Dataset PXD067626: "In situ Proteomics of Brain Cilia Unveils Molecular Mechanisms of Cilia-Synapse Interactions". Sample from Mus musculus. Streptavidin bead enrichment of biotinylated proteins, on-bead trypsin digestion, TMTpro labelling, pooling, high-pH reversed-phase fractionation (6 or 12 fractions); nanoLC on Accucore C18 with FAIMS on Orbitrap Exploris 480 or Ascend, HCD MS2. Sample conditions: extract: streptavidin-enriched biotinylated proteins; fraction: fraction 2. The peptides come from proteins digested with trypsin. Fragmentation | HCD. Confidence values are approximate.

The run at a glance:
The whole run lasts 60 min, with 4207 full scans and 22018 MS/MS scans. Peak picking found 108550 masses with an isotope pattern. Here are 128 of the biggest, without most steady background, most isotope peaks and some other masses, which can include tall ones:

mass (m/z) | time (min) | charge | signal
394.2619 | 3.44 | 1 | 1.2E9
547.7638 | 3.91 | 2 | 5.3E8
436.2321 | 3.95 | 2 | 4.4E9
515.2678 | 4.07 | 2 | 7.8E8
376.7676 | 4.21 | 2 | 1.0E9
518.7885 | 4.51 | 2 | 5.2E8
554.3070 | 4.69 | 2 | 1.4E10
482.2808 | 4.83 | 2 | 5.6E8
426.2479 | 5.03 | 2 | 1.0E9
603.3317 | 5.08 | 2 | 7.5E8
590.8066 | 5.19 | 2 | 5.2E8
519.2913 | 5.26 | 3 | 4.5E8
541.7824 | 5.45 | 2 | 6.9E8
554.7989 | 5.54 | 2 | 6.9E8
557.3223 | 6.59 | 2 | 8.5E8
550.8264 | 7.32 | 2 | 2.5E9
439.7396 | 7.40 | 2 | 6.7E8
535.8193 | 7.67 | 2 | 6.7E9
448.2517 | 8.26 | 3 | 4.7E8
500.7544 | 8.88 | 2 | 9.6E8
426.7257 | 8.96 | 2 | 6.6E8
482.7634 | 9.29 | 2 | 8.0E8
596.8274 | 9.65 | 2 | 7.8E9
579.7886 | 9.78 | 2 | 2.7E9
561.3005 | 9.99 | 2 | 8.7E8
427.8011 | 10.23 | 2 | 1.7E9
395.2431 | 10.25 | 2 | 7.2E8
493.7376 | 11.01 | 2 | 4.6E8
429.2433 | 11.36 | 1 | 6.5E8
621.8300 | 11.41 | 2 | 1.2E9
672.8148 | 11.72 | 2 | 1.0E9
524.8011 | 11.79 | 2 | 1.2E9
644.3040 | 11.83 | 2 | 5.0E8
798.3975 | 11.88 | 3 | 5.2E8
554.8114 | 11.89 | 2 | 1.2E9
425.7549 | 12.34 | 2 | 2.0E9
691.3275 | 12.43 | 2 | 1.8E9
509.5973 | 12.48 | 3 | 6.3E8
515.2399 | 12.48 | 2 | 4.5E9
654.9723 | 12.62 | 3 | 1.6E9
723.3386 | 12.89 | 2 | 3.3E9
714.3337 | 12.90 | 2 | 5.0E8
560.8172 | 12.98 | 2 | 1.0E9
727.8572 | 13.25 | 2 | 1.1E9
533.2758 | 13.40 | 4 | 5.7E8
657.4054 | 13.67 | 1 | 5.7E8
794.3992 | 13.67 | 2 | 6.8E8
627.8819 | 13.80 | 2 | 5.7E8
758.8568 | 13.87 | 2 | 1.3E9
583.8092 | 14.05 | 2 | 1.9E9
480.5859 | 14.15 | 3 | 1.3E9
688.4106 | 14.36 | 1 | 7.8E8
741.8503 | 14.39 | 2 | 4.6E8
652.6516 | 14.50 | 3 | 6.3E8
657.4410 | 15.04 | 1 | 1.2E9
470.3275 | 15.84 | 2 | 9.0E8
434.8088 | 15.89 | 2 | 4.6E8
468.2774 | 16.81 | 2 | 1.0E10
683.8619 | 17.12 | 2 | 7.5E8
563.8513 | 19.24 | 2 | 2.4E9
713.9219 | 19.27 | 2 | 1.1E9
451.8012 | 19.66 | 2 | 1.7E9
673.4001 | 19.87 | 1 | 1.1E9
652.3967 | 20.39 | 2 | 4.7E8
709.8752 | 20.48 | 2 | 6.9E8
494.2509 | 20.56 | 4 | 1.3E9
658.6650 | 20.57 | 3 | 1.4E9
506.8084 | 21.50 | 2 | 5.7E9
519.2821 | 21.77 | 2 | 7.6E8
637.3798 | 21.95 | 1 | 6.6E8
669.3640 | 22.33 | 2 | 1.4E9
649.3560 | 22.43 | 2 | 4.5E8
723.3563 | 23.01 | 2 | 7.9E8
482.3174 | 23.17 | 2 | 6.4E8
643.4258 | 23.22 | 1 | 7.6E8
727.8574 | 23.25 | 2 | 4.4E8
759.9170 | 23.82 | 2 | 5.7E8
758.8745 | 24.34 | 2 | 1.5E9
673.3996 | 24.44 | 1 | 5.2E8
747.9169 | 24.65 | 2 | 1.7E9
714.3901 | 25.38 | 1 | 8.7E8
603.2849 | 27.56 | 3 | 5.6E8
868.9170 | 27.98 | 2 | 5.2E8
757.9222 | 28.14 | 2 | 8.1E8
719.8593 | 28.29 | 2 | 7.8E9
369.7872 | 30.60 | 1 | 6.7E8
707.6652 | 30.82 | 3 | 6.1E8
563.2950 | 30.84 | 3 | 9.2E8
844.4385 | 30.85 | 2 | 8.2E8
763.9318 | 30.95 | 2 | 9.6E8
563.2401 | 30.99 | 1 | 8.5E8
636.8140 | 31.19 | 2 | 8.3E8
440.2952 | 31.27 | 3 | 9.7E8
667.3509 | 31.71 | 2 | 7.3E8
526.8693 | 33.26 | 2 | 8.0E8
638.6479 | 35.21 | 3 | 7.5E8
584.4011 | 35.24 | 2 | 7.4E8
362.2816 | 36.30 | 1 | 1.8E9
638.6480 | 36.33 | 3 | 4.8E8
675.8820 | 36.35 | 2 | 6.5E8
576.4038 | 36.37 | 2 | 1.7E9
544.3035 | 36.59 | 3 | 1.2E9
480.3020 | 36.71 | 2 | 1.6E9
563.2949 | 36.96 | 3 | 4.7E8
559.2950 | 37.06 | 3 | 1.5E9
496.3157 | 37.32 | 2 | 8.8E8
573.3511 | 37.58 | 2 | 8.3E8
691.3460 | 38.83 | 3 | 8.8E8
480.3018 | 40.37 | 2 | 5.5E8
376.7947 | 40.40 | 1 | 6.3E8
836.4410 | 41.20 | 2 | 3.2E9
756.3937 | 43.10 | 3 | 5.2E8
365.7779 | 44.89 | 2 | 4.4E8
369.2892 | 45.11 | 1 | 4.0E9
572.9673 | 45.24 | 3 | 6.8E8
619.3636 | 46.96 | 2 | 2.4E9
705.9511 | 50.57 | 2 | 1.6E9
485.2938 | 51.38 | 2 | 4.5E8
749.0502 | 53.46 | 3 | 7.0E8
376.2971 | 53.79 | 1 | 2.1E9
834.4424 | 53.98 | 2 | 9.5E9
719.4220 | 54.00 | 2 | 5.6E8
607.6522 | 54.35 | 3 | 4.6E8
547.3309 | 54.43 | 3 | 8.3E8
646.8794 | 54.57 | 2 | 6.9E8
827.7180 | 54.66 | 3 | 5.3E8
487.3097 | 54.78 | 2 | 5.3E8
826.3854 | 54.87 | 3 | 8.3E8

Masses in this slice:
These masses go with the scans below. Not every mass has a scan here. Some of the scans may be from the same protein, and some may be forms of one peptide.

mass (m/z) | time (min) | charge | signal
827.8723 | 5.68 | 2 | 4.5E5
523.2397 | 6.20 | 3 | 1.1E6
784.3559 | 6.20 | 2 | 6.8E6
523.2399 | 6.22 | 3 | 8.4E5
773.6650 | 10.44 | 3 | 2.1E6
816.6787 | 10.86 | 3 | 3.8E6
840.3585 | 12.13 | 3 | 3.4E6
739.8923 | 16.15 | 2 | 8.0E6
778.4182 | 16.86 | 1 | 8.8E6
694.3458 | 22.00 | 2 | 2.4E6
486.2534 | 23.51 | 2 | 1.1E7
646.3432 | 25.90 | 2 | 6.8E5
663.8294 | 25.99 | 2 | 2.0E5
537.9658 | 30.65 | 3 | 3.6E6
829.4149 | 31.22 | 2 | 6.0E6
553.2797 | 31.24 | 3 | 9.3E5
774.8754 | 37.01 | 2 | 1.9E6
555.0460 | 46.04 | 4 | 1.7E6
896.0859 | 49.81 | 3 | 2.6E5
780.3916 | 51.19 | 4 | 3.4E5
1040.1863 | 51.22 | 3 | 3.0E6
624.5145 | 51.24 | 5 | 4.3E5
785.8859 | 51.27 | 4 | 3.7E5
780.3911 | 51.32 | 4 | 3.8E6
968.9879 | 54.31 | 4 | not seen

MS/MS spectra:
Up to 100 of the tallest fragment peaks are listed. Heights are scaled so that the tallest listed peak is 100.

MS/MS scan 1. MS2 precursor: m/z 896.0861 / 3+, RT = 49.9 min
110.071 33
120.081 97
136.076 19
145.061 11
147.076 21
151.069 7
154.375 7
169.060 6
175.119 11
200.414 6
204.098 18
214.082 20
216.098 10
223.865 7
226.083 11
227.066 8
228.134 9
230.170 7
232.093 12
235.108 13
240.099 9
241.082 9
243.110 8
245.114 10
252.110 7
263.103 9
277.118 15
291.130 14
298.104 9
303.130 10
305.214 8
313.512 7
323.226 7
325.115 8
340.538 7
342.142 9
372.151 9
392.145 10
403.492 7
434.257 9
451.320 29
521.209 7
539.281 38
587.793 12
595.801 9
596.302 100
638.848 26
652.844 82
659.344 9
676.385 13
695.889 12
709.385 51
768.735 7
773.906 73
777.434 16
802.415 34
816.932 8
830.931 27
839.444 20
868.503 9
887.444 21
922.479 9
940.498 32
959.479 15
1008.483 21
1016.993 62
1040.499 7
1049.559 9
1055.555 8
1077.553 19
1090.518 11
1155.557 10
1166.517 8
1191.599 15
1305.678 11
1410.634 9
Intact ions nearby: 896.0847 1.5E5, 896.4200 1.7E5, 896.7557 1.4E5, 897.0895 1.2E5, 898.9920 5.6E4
Proposed peptides:
1. [TMTpro]-EIETYHNLLEGGQEDFESSGAG [very strong]
Peak assignments:
immonium H: 110.071
immonium F: 120.081
immonium Y: 136.076
internal SG: 145.061
y2: 147.076
y3: 204.098
internal SSG-H2O: 214.082
internal SGA: 216.098
internal NL: 228.134
internal SSG: 232.093
internal DF-CO: 235.108
internal GGQ: 243.110
internal HN: 252.110
internal DF: 263.103
internal FE: 277.118
y4: 291.130
internal SSGA: 303.130
intact tag: 305.214
internal EGGQ: 372.151
internal EDF: 392.145
b1: 434.257
b6^2+: 539.281
b7-NH3^2+: 587.793
b7^2+: 596.302
b8^2+: 652.844
b3: 676.385
b9^2+: 709.385
b10^2+: 773.906
b4: 777.434
b11^2+: 802.415
b12^2+: 830.931
b5-H2O: 922.479
b5: 940.498
b14^2+: 959.479
b15-NH3^2+: 1008.483
b15^2+: 1016.993
a6: 1049.559
b6: 1077.553
b16^2+: 1090.518
b7: 1191.599

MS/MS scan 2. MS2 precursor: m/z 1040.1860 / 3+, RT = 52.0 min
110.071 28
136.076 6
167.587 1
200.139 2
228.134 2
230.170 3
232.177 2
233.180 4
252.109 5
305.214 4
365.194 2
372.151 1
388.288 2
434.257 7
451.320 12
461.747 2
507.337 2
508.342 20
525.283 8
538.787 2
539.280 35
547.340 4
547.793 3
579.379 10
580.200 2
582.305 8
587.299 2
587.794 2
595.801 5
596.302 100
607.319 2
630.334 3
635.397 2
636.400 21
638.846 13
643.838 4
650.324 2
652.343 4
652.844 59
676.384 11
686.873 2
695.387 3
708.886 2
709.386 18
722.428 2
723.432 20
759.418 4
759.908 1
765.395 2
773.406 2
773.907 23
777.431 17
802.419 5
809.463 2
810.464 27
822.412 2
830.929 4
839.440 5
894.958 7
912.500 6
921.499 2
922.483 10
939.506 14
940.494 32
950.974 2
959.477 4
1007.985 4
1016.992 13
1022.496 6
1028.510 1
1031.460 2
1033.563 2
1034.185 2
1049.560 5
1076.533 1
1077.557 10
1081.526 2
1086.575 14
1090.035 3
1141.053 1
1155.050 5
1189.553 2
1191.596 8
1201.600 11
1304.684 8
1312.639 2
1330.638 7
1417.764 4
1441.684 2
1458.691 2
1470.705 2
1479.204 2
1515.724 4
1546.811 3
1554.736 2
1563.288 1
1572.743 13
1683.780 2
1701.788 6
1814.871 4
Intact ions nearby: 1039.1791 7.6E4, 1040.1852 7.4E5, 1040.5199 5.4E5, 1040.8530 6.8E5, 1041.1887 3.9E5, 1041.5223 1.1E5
Relative to scan 1, this peptide measures about 432.30 Da heavier. The peaks in common include scan 1's b7^2+, b8^2+, b9^2+, b10^2+, b11^2+, b12^2+, b14^2+ and b15^2+. Moved by the same mass: that scan's y2 to 579.379 (y3 here), y3 to 636.400 (y4 here), y4 to 723.432 (y5 here).
Proposed peptides:
1. [TMTpro]-EIETYHNLLEGGQEDFESSGAGK[TMTpro] [very strong]
Peak assignments:
immonium H: 110.071
immonium Y: 136.076
internal NL-CO: 200.139
internal NL: 228.134
internal HN: 252.109
intact tag: 305.214
internal HNL: 365.194
internal EGGQ: 372.151
b1: 434.257
y1: 451.320
y7-NH3^2+: 461.747
y2: 508.342
b6^2+: 539.280
b2: 547.340
y3: 579.379
b7-H2O^2+: 587.299
b7-NH3^2+: 587.794
b7^2+: 596.302
y4: 636.400
b8-H2O^2+: 643.838
b8^2+: 652.844
b3: 676.384
b9^2+: 709.386
y5: 723.432
b4-H2O: 759.418
b10-NH3^2+: 765.395
b10^2+: 773.907
b4: 777.431
b11^2+: 802.419
y6: 810.464
b12-NH3^2+: 822.412
b12^2+: 830.929
b13^2+: 894.958
a5: 912.500
y7-H2O: 921.499
b5-H2O: 922.483
y7: 939.506
b5: 940.494
b14-NH3^2+: 950.974
b14^2+: 959.477
b15-H2O^2+: 1007.985
b15^2+: 1016.992
p-H2O^3+: 1034.185
a6: 1049.560
b6: 1077.557
b16-H2O^2+: 1081.526
y8: 1086.575
y18^2+: 1090.035
b17^2+: 1155.050
b18-H2O^2+: 1189.553
b7: 1191.596
y9: 1201.600
b8: 1304.684
y10-H2O: 1312.639
y10: 1330.638
b9: 1417.764
y11-NH3: 1441.684
y11: 1458.691
y12: 1515.724
b10: 1546.811
y13-H2O: 1554.736
y13: 1572.743
y14-H2O: 1683.780
y14: 1701.788
y15: 1814.871

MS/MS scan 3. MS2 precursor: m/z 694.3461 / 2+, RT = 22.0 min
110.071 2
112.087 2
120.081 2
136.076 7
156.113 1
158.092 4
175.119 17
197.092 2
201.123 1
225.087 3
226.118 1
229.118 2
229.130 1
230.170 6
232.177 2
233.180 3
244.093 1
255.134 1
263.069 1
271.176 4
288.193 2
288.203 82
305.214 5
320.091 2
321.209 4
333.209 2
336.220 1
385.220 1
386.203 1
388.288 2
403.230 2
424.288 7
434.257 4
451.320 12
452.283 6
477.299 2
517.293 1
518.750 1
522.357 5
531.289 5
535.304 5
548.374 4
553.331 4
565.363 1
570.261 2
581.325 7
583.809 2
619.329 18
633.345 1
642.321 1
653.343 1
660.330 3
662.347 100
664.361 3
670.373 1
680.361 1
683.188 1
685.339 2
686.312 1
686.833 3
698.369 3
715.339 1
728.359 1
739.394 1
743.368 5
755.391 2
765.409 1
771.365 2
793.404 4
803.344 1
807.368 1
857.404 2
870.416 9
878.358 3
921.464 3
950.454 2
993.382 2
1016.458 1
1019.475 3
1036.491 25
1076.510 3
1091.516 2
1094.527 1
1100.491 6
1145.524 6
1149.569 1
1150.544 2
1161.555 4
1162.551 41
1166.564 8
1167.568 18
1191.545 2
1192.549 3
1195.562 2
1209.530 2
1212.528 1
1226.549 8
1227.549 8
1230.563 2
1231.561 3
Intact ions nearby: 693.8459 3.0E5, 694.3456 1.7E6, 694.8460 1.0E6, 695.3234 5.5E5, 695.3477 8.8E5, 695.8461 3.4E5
Proposed peptides:
1. [TMTpro]-FEM[Oxidation]EQN[Deamidated]LR [very strong]
Peak assignments:
immonium R-NH3: 112.087
immonium F: 120.081
y1-NH3: 158.092
y1: 175.119
y2-NH3: 271.176
y2: 288.203
intact tag: 305.214
y3-H2O: 385.220
y3-NH3: 386.203
y3: 403.230
a1: 424.288
b1: 452.283
y4: 531.289
a2: 553.331
b2: 581.325
y5-H2O: 642.321
y5: 660.330
p-CH4SO^2+: 662.347
b3-CH4SO: 664.361
p-H2O^2+: 685.339
b3: 728.359
y6-CH4SO: 743.368
b4-CH4SO: 793.404
y6: 807.368
b4: 857.404
b5-CH4SO: 921.464
b6-CH4SO: 1036.491
b6: 1100.491
b7-CH4SO: 1149.569
b7-H2O: 1195.562

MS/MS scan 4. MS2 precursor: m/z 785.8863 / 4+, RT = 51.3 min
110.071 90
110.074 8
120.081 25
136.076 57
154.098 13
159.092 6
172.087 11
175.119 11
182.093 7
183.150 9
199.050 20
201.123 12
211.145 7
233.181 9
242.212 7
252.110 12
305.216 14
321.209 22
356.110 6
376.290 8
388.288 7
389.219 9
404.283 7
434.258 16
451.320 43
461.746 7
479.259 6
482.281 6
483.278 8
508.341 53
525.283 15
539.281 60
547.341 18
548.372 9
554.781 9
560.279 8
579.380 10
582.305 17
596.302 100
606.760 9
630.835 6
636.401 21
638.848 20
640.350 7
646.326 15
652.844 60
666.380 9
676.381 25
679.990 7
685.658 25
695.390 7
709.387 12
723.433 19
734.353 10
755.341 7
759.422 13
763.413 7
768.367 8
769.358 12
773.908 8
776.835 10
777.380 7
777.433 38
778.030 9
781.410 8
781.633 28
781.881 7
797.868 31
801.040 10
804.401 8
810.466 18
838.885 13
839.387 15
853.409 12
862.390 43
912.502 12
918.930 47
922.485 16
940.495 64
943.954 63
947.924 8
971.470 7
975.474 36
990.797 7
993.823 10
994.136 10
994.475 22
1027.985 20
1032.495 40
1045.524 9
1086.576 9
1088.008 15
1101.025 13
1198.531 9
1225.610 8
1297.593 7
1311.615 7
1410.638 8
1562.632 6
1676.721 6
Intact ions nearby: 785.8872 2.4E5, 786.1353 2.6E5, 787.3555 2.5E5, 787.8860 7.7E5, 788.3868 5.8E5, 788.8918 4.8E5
Relative to scan 2, this peptide measures about 21.98 Da heavier. Recurring here: scan 2's b10^2+, y1, y2, y3, y4, y5, y6 and y8. Moved by the same mass, divided by the ion's charge: that scan's b15^2+ to 1027.985, y18^2+ to 1101.025.
Proposed peptides:
1. [TMTpro]-EIETYHNLLEGGQEDFESSGAGK[TMTpro] plus a sodium ion in place of a proton (+21.982 Da), site not determined [strong]
Peak assignments:
immonium H: 110.071
immonium F: 120.081
immonium Y: 136.076
internal HN: 252.110
intact tag: 305.216
b1: 434.258
y1: 451.320
y7-NH3^2+: 461.746
y2: 508.341
b6^2+: 539.281
b2: 547.341
y3: 579.380
b7^2+: 596.302
y4: 636.401
b8^2+: 652.844
b3: 676.381
b9^2+: 709.387
y5: 723.433
y18^3+: 734.353
b4-H2O: 759.422
y12^2+: 769.358
b10^2+: 773.908
b4: 777.433
p-NH3^4+: 781.633
p-NH3^4+ isotope: 781.881
y13^2+: 797.868
y6: 810.466
y14^2+: 862.390
a5: 912.502
y15^2+: 918.930
b5-H2O: 922.485
b5: 940.495
y16^2+: 975.474
b15^2+: 1027.985
y17^2+: 1032.495
y8: 1086.576
y18^2+: 1101.025
y21^2+: 1297.593

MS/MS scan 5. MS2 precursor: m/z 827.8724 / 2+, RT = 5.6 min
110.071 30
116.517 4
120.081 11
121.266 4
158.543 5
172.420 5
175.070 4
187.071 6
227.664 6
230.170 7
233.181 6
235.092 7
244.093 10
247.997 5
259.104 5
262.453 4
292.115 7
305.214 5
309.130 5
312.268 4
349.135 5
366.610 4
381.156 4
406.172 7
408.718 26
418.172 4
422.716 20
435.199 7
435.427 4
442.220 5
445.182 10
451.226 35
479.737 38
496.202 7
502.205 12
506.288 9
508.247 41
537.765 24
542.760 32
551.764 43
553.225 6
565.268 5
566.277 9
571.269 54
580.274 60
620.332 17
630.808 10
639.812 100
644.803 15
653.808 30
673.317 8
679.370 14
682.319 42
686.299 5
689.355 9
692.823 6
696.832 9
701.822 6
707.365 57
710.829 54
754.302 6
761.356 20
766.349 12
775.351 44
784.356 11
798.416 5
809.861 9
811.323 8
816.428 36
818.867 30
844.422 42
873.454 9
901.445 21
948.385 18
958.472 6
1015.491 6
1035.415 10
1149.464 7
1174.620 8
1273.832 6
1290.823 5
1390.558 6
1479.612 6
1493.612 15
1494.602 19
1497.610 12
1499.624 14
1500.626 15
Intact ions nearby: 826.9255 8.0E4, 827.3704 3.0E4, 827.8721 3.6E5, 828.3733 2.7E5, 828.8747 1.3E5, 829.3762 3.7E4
Proposed peptides:
1. [TMTpro]-GGSGGSHGGGSGFGGES [very strong]
Peak assignments:
immonium H: 110.071
immonium F: 120.081
internal GE: 187.071
y2: 235.092
internal GGE: 244.093
internal GSGG: 259.104
y3: 292.115
intact tag: 305.214
internal HGGG: 309.130
y4: 349.135
b8-H2O^2+: 442.220
b8^2+: 451.226
b9^2+: 479.737
y5: 496.202
b3: 506.288
b10^2+: 508.247
b11-H2O^2+: 542.760
b11^2+: 551.764
y6: 553.225
b12-H2O^2+: 571.269
b12^2+: 580.274
b5: 620.332
b13-H2O^2+: 644.803
b13^2+: 653.808
b14-H2O^2+: 673.317
a6: 679.370
b14^2+: 682.319
b6-H2O: 689.355
b15-H2O^2+: 701.822
b6: 707.365
b15^2+: 710.829
y9: 754.302
b16-H2O^2+: 766.349
b16^2+: 775.351
y10: 811.323
a7: 816.428
p-H2O^2+: 818.867
b7: 844.422
a8: 873.454
b8: 901.445
y11: 948.385
b9: 958.472
b10: 1015.491
y12: 1035.415
y14: 1149.464

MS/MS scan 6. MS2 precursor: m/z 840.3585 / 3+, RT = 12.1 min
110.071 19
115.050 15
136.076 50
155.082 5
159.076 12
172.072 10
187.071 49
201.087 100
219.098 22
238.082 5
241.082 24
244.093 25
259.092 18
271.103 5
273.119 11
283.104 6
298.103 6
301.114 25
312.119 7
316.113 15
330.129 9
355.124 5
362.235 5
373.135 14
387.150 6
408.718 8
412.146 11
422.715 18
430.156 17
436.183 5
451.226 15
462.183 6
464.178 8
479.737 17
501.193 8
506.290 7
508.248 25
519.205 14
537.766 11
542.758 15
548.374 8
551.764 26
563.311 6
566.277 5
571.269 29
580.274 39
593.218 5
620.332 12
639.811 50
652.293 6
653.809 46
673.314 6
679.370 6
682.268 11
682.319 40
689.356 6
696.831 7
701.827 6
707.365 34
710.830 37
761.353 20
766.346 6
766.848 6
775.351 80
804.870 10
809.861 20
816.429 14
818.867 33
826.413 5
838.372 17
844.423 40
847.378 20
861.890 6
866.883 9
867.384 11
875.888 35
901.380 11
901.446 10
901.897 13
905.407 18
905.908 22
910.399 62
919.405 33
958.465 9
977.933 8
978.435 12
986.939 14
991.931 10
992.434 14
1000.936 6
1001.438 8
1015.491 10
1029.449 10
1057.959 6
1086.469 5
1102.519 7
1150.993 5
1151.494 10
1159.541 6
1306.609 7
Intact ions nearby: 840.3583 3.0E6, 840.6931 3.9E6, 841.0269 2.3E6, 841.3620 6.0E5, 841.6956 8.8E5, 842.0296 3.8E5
Compared with scan 5, this peptide measures about 864.32 Da heavier. Recurring here: scan 5's b10, b10^2+, b11^2+, b12^2+, b13^2+, b14^2+, b15^2+ and b16^2+.
Proposed peptides:
1. [TMTpro]-GGSGGSHGGGSGFGGESGGSYGGGEEA [very strong]
Peak assignments:
immonium H: 110.071
internal GG: 115.050
immonium Y: 136.076
internal GE-CO: 159.076
internal GGG: 172.072
internal GE: 187.071
y2-H2O: 201.087
y2: 219.098
internal EE-H2O: 241.082
internal GGE: 244.093
internal EE: 259.092
internal GEE-H2O: 298.103
internal GGGE: 301.114
internal GEE: 316.113
y3-H2O: 330.129
b1: 362.235
internal GGEE: 373.135
y4-H2O: 387.150
b7^2+: 422.715
b8^2+: 451.226
y5: 462.183
b9^2+: 479.737
y6-H2O: 501.193
b3: 506.290
b10^2+: 508.248
y6: 519.205
b11-H2O^2+: 542.758
b11^2+: 551.764
b4: 563.311
b12-H2O^2+: 571.269
b12^2+: 580.274
b5: 620.332
b13^2+: 653.809
b14-H2O^2+: 673.314
a6: 679.370
y7: 682.268
b14^2+: 682.319
b6-H2O: 689.356
b15-H2O^2+: 701.827
b6: 707.365
b15^2+: 710.830
b16-H2O^2+: 766.346
b16-H2O^2+ isotope: 766.848
b16^2+: 775.351
b17-H2O^2+: 809.861
a7: 816.429
b17^2+: 818.867
b7-H2O: 826.413
b18-H2O^2+: 838.372
b7: 844.423
b18^2+: 847.378
b19-H2O^2+: 866.883
b19-H2O^2+ isotope: 867.384
b19^2+: 875.888
b8: 901.446
b20-H2O^2+: 910.399
b20^2+: 919.405
b9: 958.465
b21-H2O^2+: 991.931
b21-H2O^2+ isotope: 992.434
b21^2+: 1000.936
b21^2+ isotope: 1001.438
b10: 1015.491
b22^2+: 1029.449
b23^2+: 1057.959
b24^2+: 1086.469
b11: 1102.519
b25^2+: 1150.993
b25^2+ isotope: 1151.494
b12: 1159.541
b13: 1306.609

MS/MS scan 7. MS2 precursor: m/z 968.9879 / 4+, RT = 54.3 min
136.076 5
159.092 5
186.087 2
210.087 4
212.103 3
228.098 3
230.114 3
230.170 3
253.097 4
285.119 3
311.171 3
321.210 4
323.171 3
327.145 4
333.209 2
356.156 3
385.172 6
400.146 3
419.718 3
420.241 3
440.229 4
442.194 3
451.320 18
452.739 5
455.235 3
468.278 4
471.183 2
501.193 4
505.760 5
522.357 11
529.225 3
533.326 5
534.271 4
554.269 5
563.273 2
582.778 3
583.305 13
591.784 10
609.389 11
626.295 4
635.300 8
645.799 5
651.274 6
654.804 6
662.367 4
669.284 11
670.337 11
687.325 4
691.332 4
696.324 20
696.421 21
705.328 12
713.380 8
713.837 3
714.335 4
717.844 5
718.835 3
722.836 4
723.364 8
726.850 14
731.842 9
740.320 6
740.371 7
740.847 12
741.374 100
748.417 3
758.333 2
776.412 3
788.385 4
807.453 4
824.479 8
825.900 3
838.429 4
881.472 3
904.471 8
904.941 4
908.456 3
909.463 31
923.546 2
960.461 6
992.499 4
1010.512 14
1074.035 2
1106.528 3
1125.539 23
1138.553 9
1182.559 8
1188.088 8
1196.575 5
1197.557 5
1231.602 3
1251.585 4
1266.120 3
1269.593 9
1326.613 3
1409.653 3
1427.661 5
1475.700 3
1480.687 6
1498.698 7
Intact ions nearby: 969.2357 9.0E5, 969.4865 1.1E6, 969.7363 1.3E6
Proposed peptides:
1. [TMTpro]-DIENQYETQITQIEHEVSSSGQEVQSSAK[TMTpro] [very strong]
Peak assignments:
immonium Y: 136.076
b1: 420.241
y1: 451.320
y2: 522.357
b2: 533.326
y3: 609.389
b3: 662.367
y4: 696.421
y12-NH3^2+: 741.374
a4: 748.417
b4: 776.412
y5-NH3: 807.453
y5: 824.479
b5: 904.471
y6: 923.546
b15^2+: 1074.035
b16^2+: 1138.553
b17^2+: 1188.088
b7: 1196.575
b18^2+: 1231.602
b19-H2O^2+: 1266.120
b23^2+: 1475.700

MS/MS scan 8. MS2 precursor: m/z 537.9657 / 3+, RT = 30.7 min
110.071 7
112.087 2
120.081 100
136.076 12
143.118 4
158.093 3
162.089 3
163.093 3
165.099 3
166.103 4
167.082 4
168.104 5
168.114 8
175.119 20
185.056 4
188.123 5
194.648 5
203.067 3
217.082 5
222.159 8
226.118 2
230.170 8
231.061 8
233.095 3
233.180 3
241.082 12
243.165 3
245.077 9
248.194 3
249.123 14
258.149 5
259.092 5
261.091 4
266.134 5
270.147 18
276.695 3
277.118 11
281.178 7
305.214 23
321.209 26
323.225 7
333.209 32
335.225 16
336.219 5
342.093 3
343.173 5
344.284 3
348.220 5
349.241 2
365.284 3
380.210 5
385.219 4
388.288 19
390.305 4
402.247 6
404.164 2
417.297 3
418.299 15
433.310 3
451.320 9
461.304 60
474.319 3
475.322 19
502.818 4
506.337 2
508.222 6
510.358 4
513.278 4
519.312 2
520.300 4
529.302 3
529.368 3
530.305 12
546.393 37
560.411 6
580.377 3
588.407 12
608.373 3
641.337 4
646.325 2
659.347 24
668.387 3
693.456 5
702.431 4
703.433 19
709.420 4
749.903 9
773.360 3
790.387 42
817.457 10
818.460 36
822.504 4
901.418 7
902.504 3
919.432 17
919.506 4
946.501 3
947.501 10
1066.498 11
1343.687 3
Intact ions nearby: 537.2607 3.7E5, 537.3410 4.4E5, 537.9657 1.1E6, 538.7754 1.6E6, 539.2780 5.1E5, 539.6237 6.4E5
Proposed peptides:
1. IK[TMTpro]FEMEQNLR [very strong]
Peak assignments:
immonium R-NH3: 112.087
immonium F: 120.081
y1-NH3: 158.093
y1: 175.119
intact tag: 305.214
y3-NH3: 385.219
y3: 402.247
y4-NH3: 513.278
b2-NH3: 529.368
y4: 530.305
b2: 546.393
y5-H2O: 641.337
y5: 659.347
b3: 693.456
internal K[TMTpro]FE: 709.420
y9^2+: 749.903
y6-NH3: 773.360
y6: 790.387
b4: 822.504
y7-H2O: 901.418
y7: 919.432
y8: 1066.498

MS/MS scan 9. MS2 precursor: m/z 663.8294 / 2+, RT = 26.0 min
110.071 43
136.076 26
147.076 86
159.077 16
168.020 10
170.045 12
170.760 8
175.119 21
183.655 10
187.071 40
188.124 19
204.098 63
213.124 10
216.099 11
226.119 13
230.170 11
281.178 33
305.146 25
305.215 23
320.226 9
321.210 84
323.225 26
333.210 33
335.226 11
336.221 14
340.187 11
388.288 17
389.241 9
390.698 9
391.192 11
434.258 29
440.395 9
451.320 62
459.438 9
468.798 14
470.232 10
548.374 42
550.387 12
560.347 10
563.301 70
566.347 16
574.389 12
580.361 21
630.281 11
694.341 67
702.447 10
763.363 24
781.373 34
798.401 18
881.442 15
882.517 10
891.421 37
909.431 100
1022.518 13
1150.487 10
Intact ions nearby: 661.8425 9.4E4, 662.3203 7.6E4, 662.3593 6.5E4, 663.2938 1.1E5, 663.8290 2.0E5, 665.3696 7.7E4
Proposed peptides:
1. [TMTpro]-EEMSQLTGQ [very strong]
Peak assignments:
y1: 147.076
internal TG: 159.077
y2-NH3: 187.071
y2: 204.098
internal SQ: 216.099
y3: 305.146
intact tag: 305.215
b1: 434.258
b2: 563.301
b3: 694.341
b4-H2O: 763.363
b4: 781.373
a5: 881.442
b5-H2O: 891.421
b5: 909.431
b6: 1022.518

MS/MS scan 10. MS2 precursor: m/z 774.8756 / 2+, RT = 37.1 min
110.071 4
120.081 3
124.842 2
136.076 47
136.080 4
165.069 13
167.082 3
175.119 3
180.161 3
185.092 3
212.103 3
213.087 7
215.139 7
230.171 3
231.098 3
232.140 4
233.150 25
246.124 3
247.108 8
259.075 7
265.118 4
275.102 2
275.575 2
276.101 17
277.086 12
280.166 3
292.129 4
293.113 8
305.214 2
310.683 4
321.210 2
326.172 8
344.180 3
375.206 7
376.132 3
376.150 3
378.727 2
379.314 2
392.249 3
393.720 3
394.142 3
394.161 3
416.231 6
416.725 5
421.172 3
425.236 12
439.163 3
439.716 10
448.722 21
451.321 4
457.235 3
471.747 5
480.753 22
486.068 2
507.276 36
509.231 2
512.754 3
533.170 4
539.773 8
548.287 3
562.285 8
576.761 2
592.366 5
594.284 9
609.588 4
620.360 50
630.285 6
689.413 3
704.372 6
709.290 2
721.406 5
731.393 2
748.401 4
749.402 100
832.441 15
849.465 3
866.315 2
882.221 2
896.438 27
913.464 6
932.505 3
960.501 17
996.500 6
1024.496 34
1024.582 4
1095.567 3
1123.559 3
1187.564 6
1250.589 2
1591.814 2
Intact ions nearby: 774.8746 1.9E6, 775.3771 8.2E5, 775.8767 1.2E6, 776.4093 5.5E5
Proposed peptides:
1. [TMTpro]-SDLEM[Oxidation]QYETL [very strong]
Peak assignments:
immonium Y: 136.076
internal ET-H2O: 213.087
y2-H2O: 215.139
internal ET: 231.098
y2: 233.150
internal EM[Oxidation]-H2O: 259.075
internal YE-CO: 265.118
internal YE-H2O: 275.102
internal M[Oxidation]Q: 276.101
internal EM[Oxidation]: 277.086
internal QY: 292.129
internal YE: 293.113
intact tag: 305.214
y3-H2O: 344.180
internal YET-H2O: 376.150
b1: 392.249
internal YET: 394.161
internal QYE: 421.172
internal M[Oxidation]QY: 439.163
b2: 507.276
a3: 592.366
b3: 620.360
a4: 721.406
b4-H2O: 731.393
b4: 749.402
b5-CH4SO: 832.441
b5: 896.438
b6-CH4SO: 960.501
a6: 996.500
b6: 1024.496
b7-CH4SO: 1123.559
b7: 1187.564

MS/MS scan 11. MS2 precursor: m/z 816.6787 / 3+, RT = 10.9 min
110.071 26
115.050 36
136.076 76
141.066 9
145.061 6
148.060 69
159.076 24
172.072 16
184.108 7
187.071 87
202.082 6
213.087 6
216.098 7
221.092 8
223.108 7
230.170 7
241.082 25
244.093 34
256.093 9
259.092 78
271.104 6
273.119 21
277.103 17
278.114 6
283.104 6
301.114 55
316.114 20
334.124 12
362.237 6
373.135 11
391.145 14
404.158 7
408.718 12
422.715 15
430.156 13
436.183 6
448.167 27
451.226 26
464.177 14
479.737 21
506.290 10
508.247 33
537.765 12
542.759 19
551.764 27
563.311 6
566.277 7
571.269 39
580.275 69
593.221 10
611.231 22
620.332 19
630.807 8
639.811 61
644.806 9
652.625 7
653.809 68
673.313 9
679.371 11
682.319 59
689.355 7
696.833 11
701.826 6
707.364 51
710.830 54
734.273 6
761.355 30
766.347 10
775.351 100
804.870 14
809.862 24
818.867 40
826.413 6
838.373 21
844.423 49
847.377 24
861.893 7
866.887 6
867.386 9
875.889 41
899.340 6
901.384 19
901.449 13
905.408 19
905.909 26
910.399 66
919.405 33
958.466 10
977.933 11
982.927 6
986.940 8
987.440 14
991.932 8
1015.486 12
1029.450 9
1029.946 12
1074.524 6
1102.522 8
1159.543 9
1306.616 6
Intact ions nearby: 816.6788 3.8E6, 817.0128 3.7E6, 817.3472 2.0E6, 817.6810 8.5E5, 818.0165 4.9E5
Against scan 6, the neutral mass is about 71.04 Da lighter. Recurring here: that scan's b14^2+, b15^2+, b16^2+, b17^2+, b18^2+, b19^2+, b20^2+ and b22^2+. Shifted by that mass: that scan's y2 to 148.060 (y1 here), y5 to 391.145 (y4 here), y6 to 448.167 (y5 here), y7 to 611.231 (y6 here).
Proposed peptides:
1. [TMTpro]-GGSGGSHGGGSGFGGESGGSYGGGEE [very strong]
Peak assignments:
immonium H: 110.071
internal GG: 115.050
immonium Y: 136.076
internal GS: 145.061
y1: 148.060
internal GE-CO: 159.076
internal GGG: 172.072
internal GE: 187.071
internal GSG: 202.082
internal YG: 221.092
internal GGE: 244.093
y2-H2O: 259.092
y2: 277.103
internal YGG: 278.114
internal GGGE: 301.114
y3-H2O: 316.114
y3: 334.124
b1: 362.237
y4-H2O: 373.135
y4: 391.145
b7^2+: 422.715
y5-H2O: 430.156
y5: 448.167
b8^2+: 451.226
b9^2+: 479.737
b3: 506.290
b10^2+: 508.247
b11-H2O^2+: 542.759
b11^2+: 551.764
b4: 563.311
b12-H2O^2+: 571.269
b12^2+: 580.275
y6-H2O: 593.221
y6: 611.231
b5: 620.332
b13-H2O^2+: 644.806
b13^2+: 653.809
b14-H2O^2+: 673.313
a6: 679.371
b14^2+: 682.319
b6-H2O: 689.355
b15-H2O^2+: 701.826
b6: 707.364
b15^2+: 710.830
b16-H2O^2+: 766.347
b16^2+: 775.351
b17-H2O^2+: 809.862
b17^2+: 818.867
b7-H2O: 826.413
b18-H2O^2+: 838.373
b7: 844.423
b18^2+: 847.377
b19-H2O^2+: 866.887
b19-H2O^2+ isotope: 867.386
b19^2+: 875.889
y10: 899.340
b8: 901.449
b20-H2O^2+: 910.399
b20^2+: 919.405
b9: 958.466
b21-H2O^2+: 991.932
b10: 1015.486
b22^2+: 1029.450
b22^2+ isotope: 1029.946
a11: 1074.524
b11: 1102.522
b12: 1159.543
b13: 1306.616

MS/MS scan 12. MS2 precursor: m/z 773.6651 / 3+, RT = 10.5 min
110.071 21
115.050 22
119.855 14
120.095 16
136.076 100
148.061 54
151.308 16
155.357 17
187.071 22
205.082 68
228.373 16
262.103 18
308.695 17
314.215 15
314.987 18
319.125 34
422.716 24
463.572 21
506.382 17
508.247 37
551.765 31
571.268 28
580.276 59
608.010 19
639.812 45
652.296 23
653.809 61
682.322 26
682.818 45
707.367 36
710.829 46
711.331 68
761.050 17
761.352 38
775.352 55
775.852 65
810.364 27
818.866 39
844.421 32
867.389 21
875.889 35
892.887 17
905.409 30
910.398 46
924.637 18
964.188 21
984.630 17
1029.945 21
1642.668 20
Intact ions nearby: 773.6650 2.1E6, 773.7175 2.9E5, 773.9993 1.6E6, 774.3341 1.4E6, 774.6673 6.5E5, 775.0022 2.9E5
Compared with scan 11, the neutral mass is about 129.04 Da lighter. Shared peaks include that scan's b12^2+, b13^2+, b14^2+, b15^2+, b16^2+, b17^2+, b19^2+ and y1. Moved by the same mass: scan 11's y3 to 205.082 (y2 here), y4 to 262.103 (y3 here), y5 to 319.125 (y4 here).
Proposed peptides:
1. [TMTpro]-GGSGGSHGGGSGFGGESGGSYGGGE [very strong]
Peak assignments:
immonium H: 110.071
internal GG: 115.050
immonium Y: 136.076
y1: 148.061
y2-H2O: 187.071
y2: 205.082
y3: 262.103
y4: 319.125
b7^2+: 422.716
b10^2+: 508.247
b11^2+: 551.765
b12-H2O^2+: 571.268
b12^2+: 580.276
b13^2+: 653.809
b14^2+: 682.322
b6: 707.367
b15^2+: 710.829
b15^2+ isotope: 711.331
b16^2+: 775.352
b16^2+ isotope: 775.852
b17^2+: 818.866
b7: 844.421
b19^2+: 875.889
b20-H2O^2+: 910.398

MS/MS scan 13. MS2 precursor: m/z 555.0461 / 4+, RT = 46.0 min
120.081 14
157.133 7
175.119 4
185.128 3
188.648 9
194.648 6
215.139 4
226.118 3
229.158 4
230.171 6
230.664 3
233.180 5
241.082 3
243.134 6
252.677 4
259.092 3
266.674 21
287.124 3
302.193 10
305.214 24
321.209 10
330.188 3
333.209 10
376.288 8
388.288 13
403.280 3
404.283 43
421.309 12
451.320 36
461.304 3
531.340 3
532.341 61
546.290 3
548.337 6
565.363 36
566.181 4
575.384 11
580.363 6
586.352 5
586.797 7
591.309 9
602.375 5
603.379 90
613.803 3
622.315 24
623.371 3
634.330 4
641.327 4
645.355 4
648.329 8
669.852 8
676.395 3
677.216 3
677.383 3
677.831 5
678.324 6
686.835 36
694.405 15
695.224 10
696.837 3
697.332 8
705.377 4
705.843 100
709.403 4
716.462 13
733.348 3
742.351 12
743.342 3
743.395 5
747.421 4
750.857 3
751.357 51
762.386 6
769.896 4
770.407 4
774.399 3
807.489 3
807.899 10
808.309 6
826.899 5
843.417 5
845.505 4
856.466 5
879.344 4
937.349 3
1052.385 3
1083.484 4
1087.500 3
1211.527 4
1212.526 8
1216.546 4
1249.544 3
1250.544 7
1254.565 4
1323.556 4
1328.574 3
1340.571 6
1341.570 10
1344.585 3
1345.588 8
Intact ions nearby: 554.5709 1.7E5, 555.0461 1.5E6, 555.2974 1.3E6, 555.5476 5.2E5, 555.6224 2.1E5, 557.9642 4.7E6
Proposed peptides: unassigned

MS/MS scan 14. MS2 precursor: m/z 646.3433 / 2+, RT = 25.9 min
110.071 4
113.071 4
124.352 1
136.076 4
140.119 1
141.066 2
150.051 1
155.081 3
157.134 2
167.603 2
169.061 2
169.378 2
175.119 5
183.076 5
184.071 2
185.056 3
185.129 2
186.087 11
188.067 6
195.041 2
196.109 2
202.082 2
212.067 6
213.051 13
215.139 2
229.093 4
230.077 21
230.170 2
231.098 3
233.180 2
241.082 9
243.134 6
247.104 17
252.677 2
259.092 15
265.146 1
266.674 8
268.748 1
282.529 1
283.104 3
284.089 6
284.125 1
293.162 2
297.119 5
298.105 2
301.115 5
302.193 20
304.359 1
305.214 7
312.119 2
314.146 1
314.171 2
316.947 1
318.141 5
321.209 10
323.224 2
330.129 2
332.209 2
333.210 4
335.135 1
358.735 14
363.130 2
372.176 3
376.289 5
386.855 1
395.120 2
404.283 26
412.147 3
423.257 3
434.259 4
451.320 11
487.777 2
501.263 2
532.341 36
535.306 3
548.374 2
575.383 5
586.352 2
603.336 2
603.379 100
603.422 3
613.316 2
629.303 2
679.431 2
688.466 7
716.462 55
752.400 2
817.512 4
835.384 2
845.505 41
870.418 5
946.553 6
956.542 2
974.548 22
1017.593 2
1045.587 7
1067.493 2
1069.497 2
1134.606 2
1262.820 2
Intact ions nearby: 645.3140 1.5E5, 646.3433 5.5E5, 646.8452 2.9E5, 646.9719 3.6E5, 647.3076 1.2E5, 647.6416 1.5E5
Proposed peptides:
1. [TMTpro]-VQALEEANN [very strong]
Peak assignments:
internal AL-CO: 157.134
internal AL: 185.129
internal AN: 186.087
internal LE-CO: 215.139
y2-H2O: 229.093
y2-NH3: 230.077
internal EE-CO: 231.098
internal EE-H2O: 241.082
internal LE: 243.134
y2: 247.104
internal EE: 259.092
y3-NH3: 301.115
intact tag: 305.214
internal EEA-H2O: 312.119
internal ALE: 314.171
y3: 318.141
internal EEA: 330.129
internal LEE: 372.176
a1: 376.289
b1: 404.283
b2: 532.341
a3: 575.383
b3-NH3: 586.352
b3: 603.379
a4: 688.466
b4: 716.462
a5: 817.512
b5: 845.505
a6: 946.553
b6-H2O: 956.542
b6: 974.548
a7: 1017.593
b7: 1045.587

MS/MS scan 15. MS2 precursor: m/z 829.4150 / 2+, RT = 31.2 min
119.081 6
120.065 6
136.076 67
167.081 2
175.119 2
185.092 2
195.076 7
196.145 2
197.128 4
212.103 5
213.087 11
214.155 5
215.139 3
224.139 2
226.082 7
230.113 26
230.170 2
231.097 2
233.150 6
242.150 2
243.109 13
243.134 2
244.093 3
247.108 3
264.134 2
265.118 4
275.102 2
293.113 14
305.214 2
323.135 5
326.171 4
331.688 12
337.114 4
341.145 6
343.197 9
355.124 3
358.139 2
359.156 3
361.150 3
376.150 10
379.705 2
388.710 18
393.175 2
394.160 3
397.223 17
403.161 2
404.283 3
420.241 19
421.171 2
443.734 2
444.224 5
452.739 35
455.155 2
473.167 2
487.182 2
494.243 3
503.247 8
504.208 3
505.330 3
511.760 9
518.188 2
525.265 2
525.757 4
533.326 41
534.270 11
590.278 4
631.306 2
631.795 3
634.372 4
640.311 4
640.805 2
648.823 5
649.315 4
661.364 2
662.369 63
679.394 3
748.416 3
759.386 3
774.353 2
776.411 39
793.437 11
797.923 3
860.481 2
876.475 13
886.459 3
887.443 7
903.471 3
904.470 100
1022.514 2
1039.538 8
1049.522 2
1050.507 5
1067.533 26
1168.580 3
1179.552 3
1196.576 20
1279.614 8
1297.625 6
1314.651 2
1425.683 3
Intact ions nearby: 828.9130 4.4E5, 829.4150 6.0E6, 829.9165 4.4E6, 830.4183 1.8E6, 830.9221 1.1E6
Compared with scan 7, the neutral mass is about 2215.11 Da lighter. Shared peaks include scan 7's b1, b2, b3, b4, b5 and b7.
Proposed peptides:
1. [TMTpro]-DIENQYETQIT [very strong]
Peak assignments:
y1: 120.065
immonium Y: 136.076
internal TQ-H2O: 212.103
internal ET-H2O: 213.087
internal QI-CO: 214.155
y2-H2O: 215.139
internal EN-H2O: 226.082
internal TQ: 230.113
internal ET: 231.097
y2: 233.150
internal QI: 242.150
internal NQ: 243.109
internal IE: 243.134
internal EN: 244.093
internal YE-CO: 265.118
internal YE-H2O: 275.102
internal YE: 293.113
intact tag: 305.214
internal ETQ-H2O: 341.145
y3-H2O: 343.197
internal ETQ: 359.156
internal YET-H2O: 376.150
internal YET: 394.160
internal QYE-H2O: 403.161
b1: 420.241
internal QYE: 421.171
a2: 505.330
b2: 533.326
a3: 634.372
b3: 662.369
a4: 748.416
b4-NH3: 759.386
b4: 776.411
a5: 876.475
b5-H2O: 886.459
b5-NH3: 887.443
b5: 904.470
a6: 1039.538
b6-H2O: 1049.522
b6-NH3: 1050.507
b6: 1067.533
a7: 1168.580
b7-NH3: 1179.552
b7: 1196.576
b8-H2O: 1279.614
b8: 1297.625
b9: 1425.683

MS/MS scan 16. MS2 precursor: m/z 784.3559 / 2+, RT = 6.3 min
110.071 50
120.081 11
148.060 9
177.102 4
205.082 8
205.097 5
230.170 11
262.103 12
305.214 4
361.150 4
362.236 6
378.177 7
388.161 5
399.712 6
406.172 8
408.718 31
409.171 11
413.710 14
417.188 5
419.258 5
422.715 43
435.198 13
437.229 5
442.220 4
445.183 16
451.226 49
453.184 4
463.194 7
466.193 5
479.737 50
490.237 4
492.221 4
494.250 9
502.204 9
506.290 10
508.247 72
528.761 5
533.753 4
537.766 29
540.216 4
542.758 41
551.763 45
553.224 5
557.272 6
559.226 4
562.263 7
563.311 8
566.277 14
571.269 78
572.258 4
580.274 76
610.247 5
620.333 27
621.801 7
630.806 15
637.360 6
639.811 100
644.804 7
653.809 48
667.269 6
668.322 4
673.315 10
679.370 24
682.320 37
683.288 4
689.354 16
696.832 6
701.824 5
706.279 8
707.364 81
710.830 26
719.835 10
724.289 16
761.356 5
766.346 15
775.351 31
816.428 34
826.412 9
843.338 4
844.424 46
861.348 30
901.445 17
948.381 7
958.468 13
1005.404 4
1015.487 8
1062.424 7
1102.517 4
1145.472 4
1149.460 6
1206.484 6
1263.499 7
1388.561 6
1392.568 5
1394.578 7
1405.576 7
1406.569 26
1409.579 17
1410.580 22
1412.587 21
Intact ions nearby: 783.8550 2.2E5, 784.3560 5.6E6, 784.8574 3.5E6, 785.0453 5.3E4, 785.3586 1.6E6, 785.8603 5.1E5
Compared with scan 5, this peptide measures about 87.03 Da lighter. The peaks in common include that scan's b9^2+, b10, b10^2+, b11^2+, b12^2+, b13^2+, b14^2+ and b15^2+. Moved by the same mass: scan 5's y2 to 148.060 (y1 here), y3 to 205.082 (y2 here), y4 to 262.103 (y3 here), y5 to 409.171 (y4 here), y6 to 466.193 (y5 here).
Proposed peptides:
1. [TMTpro]-GGSGGSHGGGSGFGGE [very strong]
Peak assignments:
immonium H: 110.071
immonium F: 120.081
y1: 148.060
internal GF-CO: 177.102
y2: 205.082
internal GF: 205.097
y3: 262.103
intact tag: 305.214
b1: 362.236
y4: 409.171
b2: 419.258
b8-H2O^2+: 442.220
b8^2+: 451.226
y5: 466.193
b9^2+: 479.737
b3: 506.290
b10^2+: 508.247
b11-H2O^2+: 542.758
b11^2+: 551.763
y6: 553.224
b4: 563.311
b12-H2O^2+: 571.269
b12^2+: 580.274
y7: 610.247
b5: 620.333
b13-H2O^2+: 644.804
b13^2+: 653.809
y8: 667.269
b14-H2O^2+: 673.315
a6: 679.370
b14^2+: 682.320
b6-H2O: 689.354
b15-H2O^2+: 701.824
y9-H2O: 706.279
b6: 707.364
b15^2+: 710.830
y9: 724.289
p-H2O^2+: 775.351
a7: 816.428
b7-H2O: 826.412
y10-H2O: 843.338
b7: 844.424
y10: 861.348
b8: 901.445
y11: 948.381
b9: 958.468
y12: 1005.404
b10: 1015.487
y13: 1062.424
b11: 1102.517
y14: 1149.460
y15: 1206.484

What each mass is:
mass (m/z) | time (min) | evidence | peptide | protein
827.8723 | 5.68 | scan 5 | [TMTpro]-GGSGGSHGGGSGFGGES | KRT9 of Homo sapiens (or a close relative), a contaminant
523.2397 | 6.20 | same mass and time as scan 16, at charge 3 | [TMTpro]-GGSGGSHGGGSGFGGE | KRT9 of Homo sapiens (or a close relative), a contaminant
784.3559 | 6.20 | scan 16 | [TMTpro]-GGSGGSHGGGSGFGGE | KRT9 of Homo sapiens (or a close relative), a contaminant
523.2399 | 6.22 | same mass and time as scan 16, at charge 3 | [TMTpro]-GGSGGSHGGGSGFGGE | KRT9 of Homo sapiens (or a close relative), a contaminant
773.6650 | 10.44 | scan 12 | [TMTpro]-GGSGGSHGGGSGFGGESGGSYGGGE | KRT9 of Homo sapiens (or a close relative), a contaminant
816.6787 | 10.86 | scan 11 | [TMTpro]-GGSGGSHGGGSGFGGESGGSYGGGEE | KRT9 of Homo sapiens (or a close relative), a contaminant
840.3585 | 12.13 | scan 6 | [TMTpro]-GGSGGSHGGGSGFGGESGGSYGGGEEA | KRT9 of Homo sapiens (or a close relative), a contaminant
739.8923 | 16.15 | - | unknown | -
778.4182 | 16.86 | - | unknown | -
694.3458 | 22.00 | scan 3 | [TMTpro]-FEM[Oxidation]EQN[Deamidated]LR | KRT9 of Homo sapiens (or a close relative), a contaminant
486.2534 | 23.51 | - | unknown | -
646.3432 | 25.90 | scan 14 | [TMTpro]-VQALEEANN | KRT9 of Homo sapiens (or a close relative), a contaminant
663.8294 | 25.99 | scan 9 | [TMTpro]-EEMSQLTGQ | KRT9 of Homo sapiens (or a close relative), a contaminant
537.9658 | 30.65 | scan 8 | IK[TMTpro]FEMEQNLR | KRT9 of Homo sapiens (or a close relative), a contaminant
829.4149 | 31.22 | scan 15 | [TMTpro]-DIENQYETQIT | KRT9 of Homo sapiens (or a close relative), a contaminant
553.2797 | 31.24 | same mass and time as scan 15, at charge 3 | [TMTpro]-DIENQYETQIT | KRT9 of Homo sapiens (or a close relative), a contaminant
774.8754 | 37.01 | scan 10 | [TMTpro]-SDLEM[Oxidation]QYETL | KRT9 of Homo sapiens (or a close relative), a contaminant
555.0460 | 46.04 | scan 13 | unknown | -
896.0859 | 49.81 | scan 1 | [TMTpro]-EIETYHNLLEGGQEDFESSGAG | KRT9 of Homo sapiens (or a close relative), a contaminant
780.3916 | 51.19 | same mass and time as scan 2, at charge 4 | [TMTpro]-EIETYHNLLEGGQEDFESSGAGK[TMTpro] | KRT9 of Homo sapiens (or a close relative), a contaminant
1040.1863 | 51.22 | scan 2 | [TMTpro]-EIETYHNLLEGGQEDFESSGAGK[TMTpro] | KRT9 of Homo sapiens (or a close relative), a contaminant
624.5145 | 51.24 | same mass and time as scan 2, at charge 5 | [TMTpro]-EIETYHNLLEGGQEDFESSGAGK[TMTpro] | KRT9 of Homo sapiens (or a close relative), a contaminant
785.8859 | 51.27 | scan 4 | [TMTpro]-EIETYHNLLEGGQEDFESSGAGK[TMTpro] + a sodium ion in place of a proton (+21.982 Da) (site open) | KRT9 of Homo sapiens (or a close relative), a contaminant
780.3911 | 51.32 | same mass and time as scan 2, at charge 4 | [TMTpro]-EIETYHNLLEGGQEDFESSGAGK[TMTpro] | KRT9 of Homo sapiens (or a close relative), a contaminant
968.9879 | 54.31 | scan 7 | [TMTpro]-DIENQYETQITQIEHEVSSSGQEVQSSAK[TMTpro] | KRT9 of Homo sapiens (or a close relative), a contaminant

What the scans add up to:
- Scans 1, 2, 3, 4, 5, 6, 7, 8, 9, 10, 11, 12, 14, 15 and 16: 14 peptides of Keratin, type I cytoskeletal 9 (KRT9, P35527, Homo sapiens), a common contaminant. These scans cover residues 171-179, 241-250, 272-281, 294-302, 340-368, 450-472 and 580-606 of its 623 residues.